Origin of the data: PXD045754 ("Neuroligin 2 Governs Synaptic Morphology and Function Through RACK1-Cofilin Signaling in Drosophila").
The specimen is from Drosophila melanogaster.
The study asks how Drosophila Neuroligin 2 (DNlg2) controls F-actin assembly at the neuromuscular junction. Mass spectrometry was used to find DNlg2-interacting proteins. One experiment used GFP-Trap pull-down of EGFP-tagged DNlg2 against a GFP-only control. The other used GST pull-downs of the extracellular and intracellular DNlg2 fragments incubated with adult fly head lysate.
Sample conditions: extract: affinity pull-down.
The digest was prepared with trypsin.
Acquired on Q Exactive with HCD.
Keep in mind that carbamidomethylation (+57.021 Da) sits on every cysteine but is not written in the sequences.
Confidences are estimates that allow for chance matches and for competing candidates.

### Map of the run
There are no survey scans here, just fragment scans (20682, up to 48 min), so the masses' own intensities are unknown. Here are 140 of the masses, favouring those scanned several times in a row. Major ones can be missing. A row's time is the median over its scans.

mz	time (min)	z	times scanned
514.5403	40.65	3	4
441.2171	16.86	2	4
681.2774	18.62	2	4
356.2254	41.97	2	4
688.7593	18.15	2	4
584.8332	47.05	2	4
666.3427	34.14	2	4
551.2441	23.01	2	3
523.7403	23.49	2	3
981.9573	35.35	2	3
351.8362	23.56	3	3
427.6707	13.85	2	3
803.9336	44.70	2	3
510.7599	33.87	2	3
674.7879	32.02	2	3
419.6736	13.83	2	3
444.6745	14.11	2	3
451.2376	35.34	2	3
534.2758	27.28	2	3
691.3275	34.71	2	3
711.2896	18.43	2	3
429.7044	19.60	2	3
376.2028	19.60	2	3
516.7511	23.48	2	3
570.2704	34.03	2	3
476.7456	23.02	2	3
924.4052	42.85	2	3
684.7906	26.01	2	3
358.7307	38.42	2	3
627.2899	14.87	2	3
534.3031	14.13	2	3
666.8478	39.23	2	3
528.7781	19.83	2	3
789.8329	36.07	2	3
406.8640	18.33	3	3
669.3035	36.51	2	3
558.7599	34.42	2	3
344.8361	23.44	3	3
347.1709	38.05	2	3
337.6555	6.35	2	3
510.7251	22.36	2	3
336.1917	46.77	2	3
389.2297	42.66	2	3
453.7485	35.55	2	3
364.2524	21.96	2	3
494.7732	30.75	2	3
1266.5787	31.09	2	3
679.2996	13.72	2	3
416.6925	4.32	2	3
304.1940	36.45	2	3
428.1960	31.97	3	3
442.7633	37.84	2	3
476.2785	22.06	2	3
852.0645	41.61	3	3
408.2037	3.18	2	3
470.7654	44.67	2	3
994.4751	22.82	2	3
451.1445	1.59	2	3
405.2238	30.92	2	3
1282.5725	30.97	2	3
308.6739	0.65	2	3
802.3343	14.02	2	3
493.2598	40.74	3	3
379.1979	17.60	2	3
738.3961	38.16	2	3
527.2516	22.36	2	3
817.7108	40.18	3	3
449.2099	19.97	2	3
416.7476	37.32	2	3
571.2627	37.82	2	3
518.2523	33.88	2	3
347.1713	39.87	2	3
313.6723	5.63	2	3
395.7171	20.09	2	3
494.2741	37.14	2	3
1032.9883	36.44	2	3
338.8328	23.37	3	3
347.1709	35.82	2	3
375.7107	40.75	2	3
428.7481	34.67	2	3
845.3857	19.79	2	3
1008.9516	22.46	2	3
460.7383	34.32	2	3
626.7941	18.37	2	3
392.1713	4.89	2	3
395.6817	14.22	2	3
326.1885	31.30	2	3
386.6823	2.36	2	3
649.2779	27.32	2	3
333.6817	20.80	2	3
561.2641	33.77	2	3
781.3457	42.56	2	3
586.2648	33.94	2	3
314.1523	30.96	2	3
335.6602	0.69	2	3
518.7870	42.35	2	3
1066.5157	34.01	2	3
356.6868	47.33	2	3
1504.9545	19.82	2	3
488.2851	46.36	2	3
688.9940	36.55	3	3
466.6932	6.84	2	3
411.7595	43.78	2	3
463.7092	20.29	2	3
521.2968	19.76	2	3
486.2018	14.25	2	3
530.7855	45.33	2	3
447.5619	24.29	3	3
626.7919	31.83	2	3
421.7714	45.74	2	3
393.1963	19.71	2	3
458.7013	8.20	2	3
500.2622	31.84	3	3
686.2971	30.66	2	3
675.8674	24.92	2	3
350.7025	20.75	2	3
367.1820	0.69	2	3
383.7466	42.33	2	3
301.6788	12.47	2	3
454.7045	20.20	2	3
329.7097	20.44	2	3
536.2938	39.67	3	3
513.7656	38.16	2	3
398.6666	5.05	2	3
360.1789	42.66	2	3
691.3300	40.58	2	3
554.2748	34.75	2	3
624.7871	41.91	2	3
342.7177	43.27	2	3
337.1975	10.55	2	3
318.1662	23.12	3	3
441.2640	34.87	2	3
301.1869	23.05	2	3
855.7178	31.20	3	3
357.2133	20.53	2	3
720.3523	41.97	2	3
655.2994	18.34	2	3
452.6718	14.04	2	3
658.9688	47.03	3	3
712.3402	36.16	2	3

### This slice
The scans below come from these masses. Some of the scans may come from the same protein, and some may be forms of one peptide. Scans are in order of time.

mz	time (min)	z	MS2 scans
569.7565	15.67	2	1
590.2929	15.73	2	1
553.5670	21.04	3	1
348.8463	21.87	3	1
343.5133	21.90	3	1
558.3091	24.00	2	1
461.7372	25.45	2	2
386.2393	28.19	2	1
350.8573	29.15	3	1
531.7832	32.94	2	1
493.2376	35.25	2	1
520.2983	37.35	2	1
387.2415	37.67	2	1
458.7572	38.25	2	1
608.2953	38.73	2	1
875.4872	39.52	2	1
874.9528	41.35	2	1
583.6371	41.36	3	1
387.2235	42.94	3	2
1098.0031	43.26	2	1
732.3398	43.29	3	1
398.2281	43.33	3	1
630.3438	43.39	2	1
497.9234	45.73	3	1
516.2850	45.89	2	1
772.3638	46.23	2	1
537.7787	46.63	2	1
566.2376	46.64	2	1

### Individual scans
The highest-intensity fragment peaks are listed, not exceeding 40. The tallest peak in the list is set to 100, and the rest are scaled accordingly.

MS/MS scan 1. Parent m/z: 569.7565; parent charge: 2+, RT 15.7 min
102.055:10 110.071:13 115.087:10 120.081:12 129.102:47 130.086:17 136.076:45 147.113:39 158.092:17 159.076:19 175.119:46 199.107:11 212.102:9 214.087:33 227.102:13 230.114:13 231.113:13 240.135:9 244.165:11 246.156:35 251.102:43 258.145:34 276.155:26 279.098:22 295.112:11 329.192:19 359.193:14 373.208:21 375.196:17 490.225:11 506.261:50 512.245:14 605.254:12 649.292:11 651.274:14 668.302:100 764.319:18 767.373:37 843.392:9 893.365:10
Peak labels: 102.055: imm. E, 136.076: imm. Y, 158.092: y1-17, 175.119: y1, 246.156: y2, 251.102: a2, 279.098: b2, 375.196: y3, 490.225: y4, 512.245: y8^2, 605.254: y5, 649.292: b5, 764.319: b6, 843.392: y7-17, 893.365: b7
Assignment: DYVRDDEAR (prob. 0.90)

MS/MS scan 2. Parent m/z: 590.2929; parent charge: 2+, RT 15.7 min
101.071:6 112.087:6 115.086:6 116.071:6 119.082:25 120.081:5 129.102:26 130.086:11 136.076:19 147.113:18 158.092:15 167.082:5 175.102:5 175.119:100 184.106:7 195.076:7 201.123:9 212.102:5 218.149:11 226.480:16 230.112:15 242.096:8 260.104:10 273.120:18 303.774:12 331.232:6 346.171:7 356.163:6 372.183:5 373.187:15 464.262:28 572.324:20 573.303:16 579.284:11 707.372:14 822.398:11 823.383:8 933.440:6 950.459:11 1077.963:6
Peak labels: 101.071: imm. Q, 112.087: imm. R-17, 120.081: imm. F, 158.092: y1-17, 175.119: y1, 212.102: b2-18, 230.112: b2, 372.183: int QDK, 464.262: y4, 579.284: y5, 707.372: y6, 822.398: y7, 933.440: y8-17, 950.459: y8
Assignment: TQQDKDAAFR (prob. 0.99)

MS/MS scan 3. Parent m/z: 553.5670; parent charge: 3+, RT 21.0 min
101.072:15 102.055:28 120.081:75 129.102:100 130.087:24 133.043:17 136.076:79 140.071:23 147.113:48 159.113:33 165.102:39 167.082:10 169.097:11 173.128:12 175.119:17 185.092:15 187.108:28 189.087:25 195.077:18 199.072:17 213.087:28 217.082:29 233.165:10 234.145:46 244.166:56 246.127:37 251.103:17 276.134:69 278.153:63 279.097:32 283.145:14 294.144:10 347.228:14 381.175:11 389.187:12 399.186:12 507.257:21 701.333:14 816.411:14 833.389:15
Peak labels: 101.072: imm. Q, 102.055: a1, 129.102: y1-18, 130.087: y1-17, 133.043: imm. C(cam), 147.113: y1, 213.087: b2-18, 234.145: y2, 347.228: y3, 399.186: b4-18, 507.257: y4
Assignment: ETVSEESDQM[Oxidation]CLSK (prob. 0.90)

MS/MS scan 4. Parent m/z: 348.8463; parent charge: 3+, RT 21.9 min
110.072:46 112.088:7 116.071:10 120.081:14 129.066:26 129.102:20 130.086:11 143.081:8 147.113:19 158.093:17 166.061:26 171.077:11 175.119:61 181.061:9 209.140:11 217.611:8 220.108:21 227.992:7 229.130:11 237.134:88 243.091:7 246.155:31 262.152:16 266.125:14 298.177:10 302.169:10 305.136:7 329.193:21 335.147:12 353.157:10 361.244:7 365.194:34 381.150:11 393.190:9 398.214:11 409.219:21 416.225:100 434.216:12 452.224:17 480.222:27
Peak labels: 110.072: imm. H, 112.088: imm. R-17, 158.093: y1-17, 175.119: y1, 209.140: a2, 217.611: b4-18^2, 229.130: y2-17, 237.134: b2, 246.155: y2, 266.125: int HQ, 329.193: y3-64, 335.147: int HQS-18, 353.157: int HQS, 365.194: b3, 393.190: y3, 416.225: y4-64, 434.216: b4-18, 452.224: b4, 480.222: y4
Assignment: VHQSISM[Oxidation]AR (prob. 0.99)

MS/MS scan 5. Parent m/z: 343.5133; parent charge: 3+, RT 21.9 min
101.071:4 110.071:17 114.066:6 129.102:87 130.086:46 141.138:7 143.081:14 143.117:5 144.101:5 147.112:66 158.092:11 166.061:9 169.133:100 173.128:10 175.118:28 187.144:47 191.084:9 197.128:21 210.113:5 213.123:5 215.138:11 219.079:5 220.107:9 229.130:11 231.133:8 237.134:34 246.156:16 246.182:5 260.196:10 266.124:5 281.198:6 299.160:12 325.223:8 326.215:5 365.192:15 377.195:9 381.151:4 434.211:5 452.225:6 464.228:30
Against scan 4, this peptide measures about 16.00 Da lighter. The peaks in common include scan 4's b2, b3, b4, y1 and y2. Moved by the same mass: that scan's y3 to 377.195, y4 to 464.228.
Peak labels: 101.071: imm. Q, 110.071: imm. H, 158.092: y1-17, 175.118: y1, 229.130: y2-17, 237.134: b2, 246.156: y2, 365.192: b3, 377.195: y3, 434.211: b4-18, 452.225: b4, 464.228: y4
Assignment: VHQSISMAR (prob. 0.99)

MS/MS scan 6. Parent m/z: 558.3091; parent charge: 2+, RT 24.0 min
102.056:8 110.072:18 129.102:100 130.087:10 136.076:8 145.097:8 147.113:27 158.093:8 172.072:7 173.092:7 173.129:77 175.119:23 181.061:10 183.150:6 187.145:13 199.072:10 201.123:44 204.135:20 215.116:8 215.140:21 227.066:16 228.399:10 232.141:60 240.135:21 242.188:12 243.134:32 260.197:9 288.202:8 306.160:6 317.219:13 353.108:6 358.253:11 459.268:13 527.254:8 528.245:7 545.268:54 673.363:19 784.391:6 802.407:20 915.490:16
Peak labels: 102.056: imm. E, 158.093: y1-17, 173.129: a2, 175.119: y1, 201.123: b2, 215.116: y2-17, 215.140: int IE-28, 232.141: y2, 243.134: int IE, 527.254: y5-18, 528.245: y5-17, 545.268: y5, 673.363: y6, 784.391: y7-18, 802.407: y7, 915.490: y8
Assignment: SIIEKPTDGR (prob. 0.99)

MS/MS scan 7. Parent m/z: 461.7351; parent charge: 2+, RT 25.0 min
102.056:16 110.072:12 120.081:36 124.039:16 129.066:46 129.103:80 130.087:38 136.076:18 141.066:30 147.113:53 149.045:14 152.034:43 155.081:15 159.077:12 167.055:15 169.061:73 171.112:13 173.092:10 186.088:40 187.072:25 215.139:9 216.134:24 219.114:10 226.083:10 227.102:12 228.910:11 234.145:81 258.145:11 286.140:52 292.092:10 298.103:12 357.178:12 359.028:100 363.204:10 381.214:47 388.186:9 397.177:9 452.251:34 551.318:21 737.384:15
Peak labels: 102.056: imm. E, 120.081: imm. F, 129.103: y1-18, 130.087: y1-17, 147.113: y1, 159.077: int GE-28, 169.061: b2-17, 171.112: int VA, 186.088: b2, 187.072: int GE, 216.134: y2-18, 219.114: int AF, 226.083: b3-17, 234.145: y2, 286.140: int GEV, 357.178: int GEVA, 363.204: y3-18, 381.214: y3, 452.251: y4, 551.318: y5, 737.384: y7
Assignment: GQGEVAFSK (prob. 0.99)

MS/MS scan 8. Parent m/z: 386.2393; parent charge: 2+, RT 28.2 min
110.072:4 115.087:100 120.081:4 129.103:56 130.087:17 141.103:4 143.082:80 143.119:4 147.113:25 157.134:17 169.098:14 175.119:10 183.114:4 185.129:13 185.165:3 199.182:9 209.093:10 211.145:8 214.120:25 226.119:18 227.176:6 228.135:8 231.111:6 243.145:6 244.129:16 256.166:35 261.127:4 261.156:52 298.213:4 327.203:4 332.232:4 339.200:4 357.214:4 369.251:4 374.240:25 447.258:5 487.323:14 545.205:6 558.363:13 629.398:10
Peak labels: 115.087: a2, 129.103: y1-18, 130.087: y1-17, 143.082: b2, 147.113: y1, 157.134: int AL-28, 185.129: int AL, 199.182: int LL-28, 214.120: b3, 227.176: int LL, 228.135: int LN, 243.145: y2-18, 244.129: y2-17, 256.166: int AAL, 261.156: y2, 298.213: int ALL, 327.203: int AAAL, 357.214: y3-17, 369.251: int AALL, 374.240: y3, 487.323: y4, 558.363: y5, 629.398: y6
Assignment: AAAALLNK (prob. 0.99)

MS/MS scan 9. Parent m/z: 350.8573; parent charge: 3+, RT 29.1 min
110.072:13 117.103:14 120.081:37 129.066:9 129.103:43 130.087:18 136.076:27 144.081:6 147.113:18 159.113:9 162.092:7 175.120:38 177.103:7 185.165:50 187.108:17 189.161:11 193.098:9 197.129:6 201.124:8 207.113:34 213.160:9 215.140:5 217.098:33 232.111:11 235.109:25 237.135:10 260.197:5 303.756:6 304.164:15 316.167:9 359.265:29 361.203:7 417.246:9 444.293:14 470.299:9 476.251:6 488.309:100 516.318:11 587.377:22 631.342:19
Peak labels: 129.066: b2, 136.076: imm. Y, 175.120: y1, 304.164: y2, 417.246: y3, 516.318: y4, 631.342: y5
Assignment: AGYKDVIER (prob. 0.99)

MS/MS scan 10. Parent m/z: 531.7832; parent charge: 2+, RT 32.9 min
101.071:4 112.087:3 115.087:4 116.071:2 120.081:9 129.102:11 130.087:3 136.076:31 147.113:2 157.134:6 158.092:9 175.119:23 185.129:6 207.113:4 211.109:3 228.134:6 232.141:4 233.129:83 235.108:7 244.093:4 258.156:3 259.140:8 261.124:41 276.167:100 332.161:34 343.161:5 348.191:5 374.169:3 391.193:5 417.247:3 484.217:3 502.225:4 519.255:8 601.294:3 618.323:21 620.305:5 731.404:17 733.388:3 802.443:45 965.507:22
Peak labels: 101.071: imm. Q, 112.087: imm. R-17, 136.076: imm. Y, 157.134: int AI-28, 158.092: y1-17, 175.119: y1, 185.129: int AI, 207.113: int YA-28, 228.134: int VQ, 233.129: a2, 235.108: int YA, 244.093: int QD, 258.156: y2-18, 259.140: y2-17, 261.124: b2, 276.167: y2, 332.161: b3, 343.161: int VQD, 348.191: int YAI, 374.169: y3-17, 391.193: y3, 502.225: y4-17, 519.255: y4, 601.294: y5-17, 618.323: y5, 731.404: y6, 802.443: y7, 965.507: y8
Assignment: PYAIVQDTR (prob. 0.99)

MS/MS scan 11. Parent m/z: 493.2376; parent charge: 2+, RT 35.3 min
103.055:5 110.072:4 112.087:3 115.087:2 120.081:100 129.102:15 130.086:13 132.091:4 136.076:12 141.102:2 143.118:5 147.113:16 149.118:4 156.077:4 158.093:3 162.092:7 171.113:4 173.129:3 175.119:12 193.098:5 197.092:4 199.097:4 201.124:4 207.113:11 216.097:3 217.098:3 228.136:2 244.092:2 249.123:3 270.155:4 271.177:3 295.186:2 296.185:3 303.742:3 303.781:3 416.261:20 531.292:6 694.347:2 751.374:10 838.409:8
Peak labels: 112.087: imm. R-17, 120.081: imm. F, 136.076: imm. Y, 158.093: y1-17, 175.119: y1, 207.113: a2, 217.098: b2-18, 244.092: int DGA, 271.177: y2-17, 416.261: y4, 531.292: y5, 694.347: y6, 751.374: y7, 838.409: y8
Assignment: FSGYDGAIR (prob. 0.90)

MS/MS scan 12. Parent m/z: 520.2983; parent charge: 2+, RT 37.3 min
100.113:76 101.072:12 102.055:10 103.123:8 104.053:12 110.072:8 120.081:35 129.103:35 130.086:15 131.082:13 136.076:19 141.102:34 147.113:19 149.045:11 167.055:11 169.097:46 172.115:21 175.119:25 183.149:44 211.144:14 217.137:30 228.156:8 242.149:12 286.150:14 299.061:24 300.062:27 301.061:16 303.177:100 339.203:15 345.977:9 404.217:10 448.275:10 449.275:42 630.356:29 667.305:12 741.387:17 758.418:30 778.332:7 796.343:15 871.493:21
Peak labels: 101.072: imm. Q, 141.102: a2, 169.097: b2, 175.119: y1, 286.150: y2-17, 303.177: y2, 339.203: int PIQ, 630.356: y5, 741.387: y6-17, 758.418: y6, 871.493: y7
Assignment: APIQLVDQR (prob. 0.99)

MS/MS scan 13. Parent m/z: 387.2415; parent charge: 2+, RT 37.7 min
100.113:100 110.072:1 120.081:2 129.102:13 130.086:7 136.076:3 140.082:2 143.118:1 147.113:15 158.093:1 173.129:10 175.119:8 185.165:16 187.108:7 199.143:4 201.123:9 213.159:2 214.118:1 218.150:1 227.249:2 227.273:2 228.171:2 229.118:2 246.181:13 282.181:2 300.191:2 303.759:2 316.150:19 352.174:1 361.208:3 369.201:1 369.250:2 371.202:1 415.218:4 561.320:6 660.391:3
Peak labels: 129.102: y1-18, 130.086: y1-17, 147.113: y1, 185.165: a2, 213.159: b2, 228.171: y2-18, 246.181: y2, 282.181: b3-18, 300.191: b3, 316.150: int SLD, 361.208: y3, 415.218: int VSLD, 561.320: y5, 660.391: y6
Assignment: IVSLDVK (prob. 0.99)

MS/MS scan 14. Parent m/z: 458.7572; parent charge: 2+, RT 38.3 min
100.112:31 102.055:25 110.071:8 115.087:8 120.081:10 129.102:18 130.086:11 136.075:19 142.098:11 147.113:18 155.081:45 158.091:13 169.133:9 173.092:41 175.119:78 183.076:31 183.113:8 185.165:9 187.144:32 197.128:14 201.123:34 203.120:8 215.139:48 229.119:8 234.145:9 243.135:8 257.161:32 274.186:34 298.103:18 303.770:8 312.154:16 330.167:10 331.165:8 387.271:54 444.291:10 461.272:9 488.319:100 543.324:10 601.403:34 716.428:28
Peak labels: 102.055: a1, 158.091: y1-17, 173.092: a2, 175.119: y1, 183.076: b2-18, 187.144: int LT-28, 197.128: int LT-18, 201.123: int DL-28, 215.139: int LT, 229.119: int DL, 257.161: y2-17, 274.186: y2, 298.103: b3-18, 312.154: int DLT-18, 330.167: int DLT, 387.271: y3, 488.319: y4, 601.403: y5, 716.428: y6
Assignment: EADLTIVR (prob. 0.99)

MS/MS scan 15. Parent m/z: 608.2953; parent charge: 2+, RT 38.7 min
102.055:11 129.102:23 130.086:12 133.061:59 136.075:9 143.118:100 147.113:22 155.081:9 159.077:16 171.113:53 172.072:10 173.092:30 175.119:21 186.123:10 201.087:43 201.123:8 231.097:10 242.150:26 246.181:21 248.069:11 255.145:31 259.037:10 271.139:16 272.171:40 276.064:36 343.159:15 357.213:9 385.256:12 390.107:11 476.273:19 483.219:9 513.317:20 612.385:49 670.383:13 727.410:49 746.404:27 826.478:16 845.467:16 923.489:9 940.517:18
Peak labels: 175.119: y1, 248.069: a2, 255.145: y2-17, 272.171: y2, 276.064: b2, 343.159: int DVQ, 385.256: y3, 390.107: b3, 513.317: y4, 612.385: y5, 727.410: y6, 826.478: y7, 923.489: y8-17, 940.517: y8
Assignment: DCNVDVQLPR (prob. 0.99)
Another precursor seems to contribute: GIAEVGNVTEVK [z=2] - 147.113: y1, 171.113: b2, 242.150: b3, 246.181: y2, 476.273: y4, 746.404: y7, 845.467: y8

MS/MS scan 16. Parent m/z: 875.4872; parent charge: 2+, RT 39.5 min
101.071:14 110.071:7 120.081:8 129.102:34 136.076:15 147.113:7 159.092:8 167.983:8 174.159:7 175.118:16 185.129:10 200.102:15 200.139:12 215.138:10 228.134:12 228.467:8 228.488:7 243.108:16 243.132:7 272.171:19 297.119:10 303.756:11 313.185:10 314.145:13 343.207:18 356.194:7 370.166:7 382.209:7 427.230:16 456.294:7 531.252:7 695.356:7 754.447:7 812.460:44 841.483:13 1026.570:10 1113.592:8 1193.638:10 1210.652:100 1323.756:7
Peak labels: 101.071: imm. Q, 175.118: y1, 185.129: b2, 200.102: int AQ, 200.139: int NL-28, 228.134: int NL, 243.108: int QN, 272.171: y2, 313.185: b3, 314.145: int AQN, 343.207: y3, 356.194: int QNL, 427.230: b4, 456.294: y4, 754.447: y7, 841.483: y8, 1026.570: y10, 1113.592: y11, 1193.638: y12-17, 1210.652: y12, 1323.756: y13
Assignment: IAQNLPSGQSGQLIAPR (prob. 0.99)

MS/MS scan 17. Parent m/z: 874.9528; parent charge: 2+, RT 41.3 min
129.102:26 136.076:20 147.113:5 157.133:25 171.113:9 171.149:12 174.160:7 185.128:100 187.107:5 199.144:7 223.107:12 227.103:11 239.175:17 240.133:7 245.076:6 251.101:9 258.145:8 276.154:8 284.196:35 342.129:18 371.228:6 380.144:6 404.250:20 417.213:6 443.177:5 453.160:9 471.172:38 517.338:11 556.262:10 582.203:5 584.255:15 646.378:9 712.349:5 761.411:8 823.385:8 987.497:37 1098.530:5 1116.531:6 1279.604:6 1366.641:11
Peak labels: 129.102: y1-18, 136.076: imm. Y, 147.113: y1, 157.133: a2, 171.113: int AV, 171.149: int VV-28, 185.128: b2, 187.107: int VS, 199.144: int VV, 223.107: int SY-28, 227.103: int EP, 245.076: int ED, 251.101: int SY, 258.145: y2-18, 276.154: y2, 284.196: b3, 342.129: int PED, 371.228: int EIK, 380.144: int SYE, 404.250: y3, 471.172: int EPED, 517.338: y4, 584.255: int PEDEI, 646.378: y5, 712.349: int PEDEIK, 761.411: y6, 987.497: y8, 1098.530: y9-18, 1116.531: y9, 1279.604: y10, 1366.641: y11
Assignment: IAVVSYEPEDEIKEK (prob. 0.99)

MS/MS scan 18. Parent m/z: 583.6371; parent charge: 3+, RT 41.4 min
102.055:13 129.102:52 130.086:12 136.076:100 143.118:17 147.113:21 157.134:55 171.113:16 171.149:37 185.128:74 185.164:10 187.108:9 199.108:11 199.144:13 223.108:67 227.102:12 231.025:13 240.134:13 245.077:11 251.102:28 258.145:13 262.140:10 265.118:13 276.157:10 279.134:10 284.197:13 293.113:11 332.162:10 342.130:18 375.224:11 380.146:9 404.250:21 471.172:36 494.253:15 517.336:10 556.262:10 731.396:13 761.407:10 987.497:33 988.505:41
The same neutral mass as scan 17, in a different charge state and at about the same time. Recurring here: that scan's b2, b3, y1, y2, y3, y4, y6 and y8.
Peak labels: 102.055: imm. E, 129.102: y1-18, 130.086: y1-17, 136.076: imm. Y, 143.118: int AV-28, 147.113: y1, 157.134: a2, 171.113: int AV, 171.149: int VV-28, 185.128: b2, 187.108: int VS, 199.108: int EP-28, 199.144: int VV, 223.108: int SY-28, 227.102: int EP, 245.077: int ED, 251.102: int SY, 258.145: y2-18, 265.118: int YE-28, 276.157: y2, 284.197: b3, 293.113: int YE, 342.130: int PED, 380.146: int SYE, 404.250: y3, 471.172: int EPED, 494.253: y8^2, 517.336: y4, 761.407: y6, 987.497: y8, 988.505: b9
Assignment: IAVVSYEPEDEIKEK (prob. 0.99)

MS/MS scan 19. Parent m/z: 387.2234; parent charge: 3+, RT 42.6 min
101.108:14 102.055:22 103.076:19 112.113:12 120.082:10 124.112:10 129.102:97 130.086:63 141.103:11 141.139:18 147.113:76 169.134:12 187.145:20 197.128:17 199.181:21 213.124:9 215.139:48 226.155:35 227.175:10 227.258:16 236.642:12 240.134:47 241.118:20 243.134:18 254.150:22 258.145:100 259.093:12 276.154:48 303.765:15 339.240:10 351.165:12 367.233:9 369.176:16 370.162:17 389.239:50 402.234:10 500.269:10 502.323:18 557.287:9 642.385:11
Peak labels: 101.108: a1, 102.055: imm. E, 129.102: y1-18, 130.086: y1-17, 147.113: y1, 187.145: int TL-28, 197.128: int TL-18, 199.181: int LL-28, 215.139: int TL, 227.175: int LL, 240.134: b2-18, 241.118: b2-17, 243.134: int EI, 258.145: b2, 259.093: int EE, 276.154: y2, 369.176: b3-18, 370.162: b3-17, 389.239: y3, 500.269: b4, 502.323: y4, 557.287: b5, 642.385: y6-18
Assignment: KEEIGTLLEK (prob. 0.99)

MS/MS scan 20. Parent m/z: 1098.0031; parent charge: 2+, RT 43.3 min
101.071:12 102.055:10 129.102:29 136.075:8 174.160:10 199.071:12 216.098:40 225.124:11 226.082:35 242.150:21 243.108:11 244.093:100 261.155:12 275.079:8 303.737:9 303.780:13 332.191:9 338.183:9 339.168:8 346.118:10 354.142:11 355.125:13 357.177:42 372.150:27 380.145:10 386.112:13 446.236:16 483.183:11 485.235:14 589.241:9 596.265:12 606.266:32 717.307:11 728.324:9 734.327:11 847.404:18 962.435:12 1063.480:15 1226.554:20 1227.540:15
Peak labels: 101.071: imm. Q, 102.055: imm. E, 129.102: y1-18, 136.075: imm. Y, 216.098: a2, 226.082: b2-18, 242.150: int IQ, 243.108: int QN, 244.093: b2, 261.155: y2, 275.079: int CN, 332.191: y3, 339.168: b3-18, 346.118: int CNA, 354.142: int QNE-18, 357.177: b3, 372.150: int QNE, 380.145: int YTD, 446.236: y4, 485.235: b4, 589.241: y5-17, 606.266: y5, 728.324: b6, 734.327: y6, 847.404: y7, 962.435: y8, 1063.480: y9, 1226.554: y10
Assignment: NEIQNEQIYTDLQCNANK (prob. 0.99)

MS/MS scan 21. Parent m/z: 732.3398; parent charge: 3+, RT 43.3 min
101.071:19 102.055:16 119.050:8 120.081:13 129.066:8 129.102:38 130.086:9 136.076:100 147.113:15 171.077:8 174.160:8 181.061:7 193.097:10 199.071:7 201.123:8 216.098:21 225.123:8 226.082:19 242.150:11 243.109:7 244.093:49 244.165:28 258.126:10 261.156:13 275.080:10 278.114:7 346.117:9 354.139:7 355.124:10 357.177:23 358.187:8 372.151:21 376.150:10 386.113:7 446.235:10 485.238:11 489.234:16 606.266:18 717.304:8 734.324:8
The same neutral mass as scan 20, in a different charge state and at about the same time. The peaks in common include scan 20's b2, b3, b4, y2, y4, y5 and y6.
Peak labels: 101.071: imm. Q, 102.055: imm. E, 129.102: y1-18, 130.086: y1-17, 136.076: imm. Y, 147.113: y1, 216.098: a2, 226.082: b2-18, 242.150: int IQ, 243.109: int QN, 244.093: b2, 261.156: y2, 275.080: int CN, 346.117: int CNA, 354.139: int QNE-18, 357.177: b3, 372.151: int QNE, 446.235: y4, 485.238: b4, 606.266: y5, 717.304: y6-17, 734.324: y6
Assignment: NEIQNEQIYTDLQCNANK (prob. 0.90)

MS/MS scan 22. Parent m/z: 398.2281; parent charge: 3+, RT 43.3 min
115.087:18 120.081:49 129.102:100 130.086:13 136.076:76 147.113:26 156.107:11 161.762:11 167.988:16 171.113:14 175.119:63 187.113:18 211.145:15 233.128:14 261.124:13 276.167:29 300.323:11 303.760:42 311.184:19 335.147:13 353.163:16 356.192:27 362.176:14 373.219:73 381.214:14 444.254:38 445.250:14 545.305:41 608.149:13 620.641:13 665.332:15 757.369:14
Peak labels: none made
Assignment: no reliable match

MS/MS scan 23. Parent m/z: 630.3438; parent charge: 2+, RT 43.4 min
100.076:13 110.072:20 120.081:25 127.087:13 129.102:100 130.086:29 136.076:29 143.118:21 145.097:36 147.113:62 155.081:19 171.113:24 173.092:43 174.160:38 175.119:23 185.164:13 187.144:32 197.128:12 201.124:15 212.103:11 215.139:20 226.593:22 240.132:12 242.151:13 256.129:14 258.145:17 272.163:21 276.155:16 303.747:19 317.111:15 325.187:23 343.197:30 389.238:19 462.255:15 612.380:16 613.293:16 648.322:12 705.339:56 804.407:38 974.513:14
Peak labels: 129.102: y1-18, 130.086: y1-17, 143.118: int IG-28, 145.097: a2, 147.113: y1, 155.081: b2-18, 171.113: int IG, 173.092: b2, 187.144: int TI-28, 197.128: int TI-18, 215.139: int TI, 258.145: y2-18, 276.155: y2, 317.111: int GGSD, 325.187: b4-18, 343.197: b4, 389.238: y3, 648.322: y6, 705.339: y7, 804.407: y8, 974.513: y10
Assignment: ATIGIVGGSDLEK (prob. 0.99)

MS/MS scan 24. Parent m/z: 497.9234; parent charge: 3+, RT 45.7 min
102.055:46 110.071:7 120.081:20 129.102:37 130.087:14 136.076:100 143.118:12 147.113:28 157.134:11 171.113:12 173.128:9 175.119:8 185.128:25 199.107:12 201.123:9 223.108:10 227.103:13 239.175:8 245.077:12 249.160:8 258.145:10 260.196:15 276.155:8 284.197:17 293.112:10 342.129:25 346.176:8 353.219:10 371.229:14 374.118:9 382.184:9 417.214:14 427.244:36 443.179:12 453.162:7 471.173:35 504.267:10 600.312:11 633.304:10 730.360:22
Compared with scan 18, the neutral mass is about 257.14 Da lighter. Recurring here: that scan's b2, b3 and y1. Shifted by that mass: scan 18's y4 to 260.196 (y2 here), y6 to 504.267 (y4 here), y8 to 730.360 (y6 here).
Peak labels: 102.055: imm. E, 129.102: y1-18, 130.087: y1-17, 136.076: imm. Y, 147.113: y1, 157.134: a2, 185.128: b2, 260.196: y2, 284.197: b3, 342.129: int PED, 371.229: y3-18, 374.118: int EDE, 471.173: int EPED, 504.267: y4, 633.304: y5, 730.360: y6
Assignment: IAVVSYEPEDEIK (prob. 0.99)

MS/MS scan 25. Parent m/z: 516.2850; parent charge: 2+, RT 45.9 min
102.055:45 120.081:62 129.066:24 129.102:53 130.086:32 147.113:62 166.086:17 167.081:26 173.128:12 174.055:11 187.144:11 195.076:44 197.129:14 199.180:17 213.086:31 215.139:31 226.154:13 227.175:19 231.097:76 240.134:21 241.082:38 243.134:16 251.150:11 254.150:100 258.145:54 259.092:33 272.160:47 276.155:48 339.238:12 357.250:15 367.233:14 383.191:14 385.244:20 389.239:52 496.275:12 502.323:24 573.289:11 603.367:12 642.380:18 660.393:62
Against scan 19, the neutral mass is about 128.09 Da lighter. The peaks in common include scan 19's y1, y2, y3 and y4.
Peak labels: 102.055: a1, 129.102: y1-18, 130.086: y1-17, 147.113: y1, 187.144: int TL-28, 197.129: int TL-18, 199.180: int LL-28, 215.139: int TL, 227.175: int LL, 231.097: a2, 241.082: b2-18, 243.134: int EI, 254.150: int IGT-18, 258.145: y2-18, 259.092: b2, 272.160: int IGT, 276.155: y2, 385.244: int IGTL, 389.239: y3, 502.323: y4, 603.367: y5, 642.380: y6-18, 660.393: y6
Assignment: EEIGTLLEK (prob. 0.99)

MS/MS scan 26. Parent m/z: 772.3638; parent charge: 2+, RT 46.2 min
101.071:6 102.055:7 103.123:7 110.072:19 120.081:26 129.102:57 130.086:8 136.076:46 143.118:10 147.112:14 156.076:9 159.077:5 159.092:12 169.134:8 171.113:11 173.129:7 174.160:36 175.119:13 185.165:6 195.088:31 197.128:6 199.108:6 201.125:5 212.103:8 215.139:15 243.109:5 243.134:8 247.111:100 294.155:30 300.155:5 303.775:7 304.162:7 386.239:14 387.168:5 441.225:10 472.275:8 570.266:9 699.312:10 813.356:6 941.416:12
Peak labels: 101.071: imm. Q, 102.055: imm. E, 110.072: imm. H, 120.081: imm. F, 159.077: int GT, 171.113: int TP-28, 195.088: b2, 199.108: int TP, 243.109: int NQ, 247.111: y2, 294.155: b3, 387.168: y4-18, 441.225: b4, 570.266: b5, 699.312: b6, 813.356: b7, 941.416: b8
Assignment: GHVFEENQVVGTPM (prob. 0.99)

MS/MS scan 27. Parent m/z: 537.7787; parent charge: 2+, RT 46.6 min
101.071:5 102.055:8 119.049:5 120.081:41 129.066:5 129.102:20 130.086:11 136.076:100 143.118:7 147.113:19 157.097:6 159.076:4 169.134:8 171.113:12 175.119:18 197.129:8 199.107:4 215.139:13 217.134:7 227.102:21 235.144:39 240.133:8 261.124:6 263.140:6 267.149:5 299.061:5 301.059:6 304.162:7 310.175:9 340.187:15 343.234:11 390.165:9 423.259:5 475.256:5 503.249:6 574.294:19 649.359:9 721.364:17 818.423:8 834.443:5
Peak labels: 102.055: imm. E, 129.102: y1-18, 130.086: y1-17, 136.076: imm. Y, 147.113: y1, 235.144: a2, 263.140: b2, 310.175: y2, 340.187: int PEL, 390.165: int YPE, 423.259: y3, 503.249: int YPEL, 649.359: y5
Assignment: YVYPELYK (prob. 0.98)

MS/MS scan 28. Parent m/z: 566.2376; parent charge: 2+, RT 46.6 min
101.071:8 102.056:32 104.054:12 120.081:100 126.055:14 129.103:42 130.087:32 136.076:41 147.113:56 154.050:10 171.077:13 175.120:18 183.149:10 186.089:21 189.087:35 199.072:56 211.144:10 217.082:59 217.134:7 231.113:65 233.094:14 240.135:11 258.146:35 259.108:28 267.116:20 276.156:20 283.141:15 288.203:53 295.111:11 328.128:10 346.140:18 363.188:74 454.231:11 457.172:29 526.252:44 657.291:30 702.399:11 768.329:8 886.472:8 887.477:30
Peak labels: 101.071: imm. Q, 102.056: imm. E, 104.054: imm. M, 120.081: imm. F, 129.103: y1-18, 130.087: y1-17, 136.076: imm. Y, 147.113: y1, 189.087: int SE-28, 199.072: int SE-18, 217.082: int SE, 231.113: a2, 258.146: y2-18, 259.108: b2, 267.116: int MY-28, 276.156: y2, 295.111: int MY, 328.128: b3-18, 346.140: b3, 363.188: y3, 457.172: b4-18, 526.252: y4, 657.291: y5, 768.329: y6-18
Assignment: [Gln->pyro-Glu]-QFSEMYSEK (prob. 0.99)

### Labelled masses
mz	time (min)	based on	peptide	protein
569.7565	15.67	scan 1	DYVRDDEAR	Ance
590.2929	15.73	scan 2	TQQDKDAAFR	LP08340p (A9UNH0)
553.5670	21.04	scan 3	ETVSEESDQM[Oxidation]CLSK	eEF2
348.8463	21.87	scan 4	VHQSISM[Oxidation]AR	GstS1
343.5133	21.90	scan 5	VHQSISMAR	GstS1
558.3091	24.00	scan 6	SIIEKPTDGR	Ance
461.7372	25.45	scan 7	GQGEVAFSK	LP08340p (A9UNH0)
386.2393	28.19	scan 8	AAAALLNK	LP08340p (A9UNH0)
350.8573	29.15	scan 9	AGYKDVIER	LP08340p (A9UNH0)
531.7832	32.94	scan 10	PYAIVQDTR	eEF2
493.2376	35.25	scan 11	FSGYDGAIR	LP08340p (A9UNH0)
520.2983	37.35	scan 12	APIQLVDQR	Dusky (Q9VYU7)
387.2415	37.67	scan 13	IVSLDVK	Dusky (Q9VYU7)
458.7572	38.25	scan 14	EADLTIVR	LP08340p (A9UNH0)
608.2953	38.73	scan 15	DCNVDVQLPR	LP08340p (A9UNH0)
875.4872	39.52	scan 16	IAQNLPSGQSGQLIAPR	Sec24AB
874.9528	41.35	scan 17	IAVVSYEPEDEIKEK	GstS1
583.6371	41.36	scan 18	IAVVSYEPEDEIKEK	GstS1
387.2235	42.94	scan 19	KEEIGTLLEK	eEF2
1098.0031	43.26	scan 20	NEIQNEQIYTDLQCNANK	LP08340p (A9UNH0)
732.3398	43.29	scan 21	NEIQNEQIYTDLQCNANK	LP08340p (A9UNH0)
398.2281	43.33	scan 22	unassigned	-
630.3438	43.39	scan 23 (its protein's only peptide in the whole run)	ATIGIVGGSDLEK	Pmm2 (rests on one peptide)
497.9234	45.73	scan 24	IAVVSYEPEDEIK	GstS1
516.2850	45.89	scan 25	EEIGTLLEK	eEF2
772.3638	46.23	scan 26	GHVFEENQVVGTPM	eEF2
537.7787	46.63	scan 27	YVYPELYK	Sec24AB
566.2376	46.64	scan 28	[Gln->pyro-Glu]-QFSEMYSEK	eEF2

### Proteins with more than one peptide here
- Scans 1 and 6: 2 peptides of Angiotensin-converting enzyme (Ance, Q10714). These scans cover residues 323-332 and 419-427 of its 615 residues.
- Scans 2, 7, 8, 9, 11, 14, 15, 20 and 21: 8 peptides of LP08340p (A9UNH0). These scans cover residues 110-119, 231-239, 244-252, 369-377, 430-437, 492-499, 547-556 and 621-638 of its 642 residues.
- Scans 3, 10, 19, 25, 26 and 28: 6 peptides of Eukaryotic translation elongation factor 2 (eEF2, P13060). These scans cover residues 230-238, 295-304, 567-580, 754-767 and 817-825 of its 844 residues.
- Scans 4, 5, 17, 18 and 24: 3 peptides of Glutathione S-transferase S1 (GstS1, P41043). These scans cover residues 107-115 and 148-162 of its 249 residues.
- Scans 12 and 13: 2 peptides of Dusky (dy, Q9VYU7). These scans cover residues 248-254 and 443-451 of its 699 residues.
- Scans 16 and 27: 2 peptides of Secretory 24AB, isoform A (Sec24AB, A1Z813). These scans cover residues 960-976 and 1023-1030 of its 1184 residues.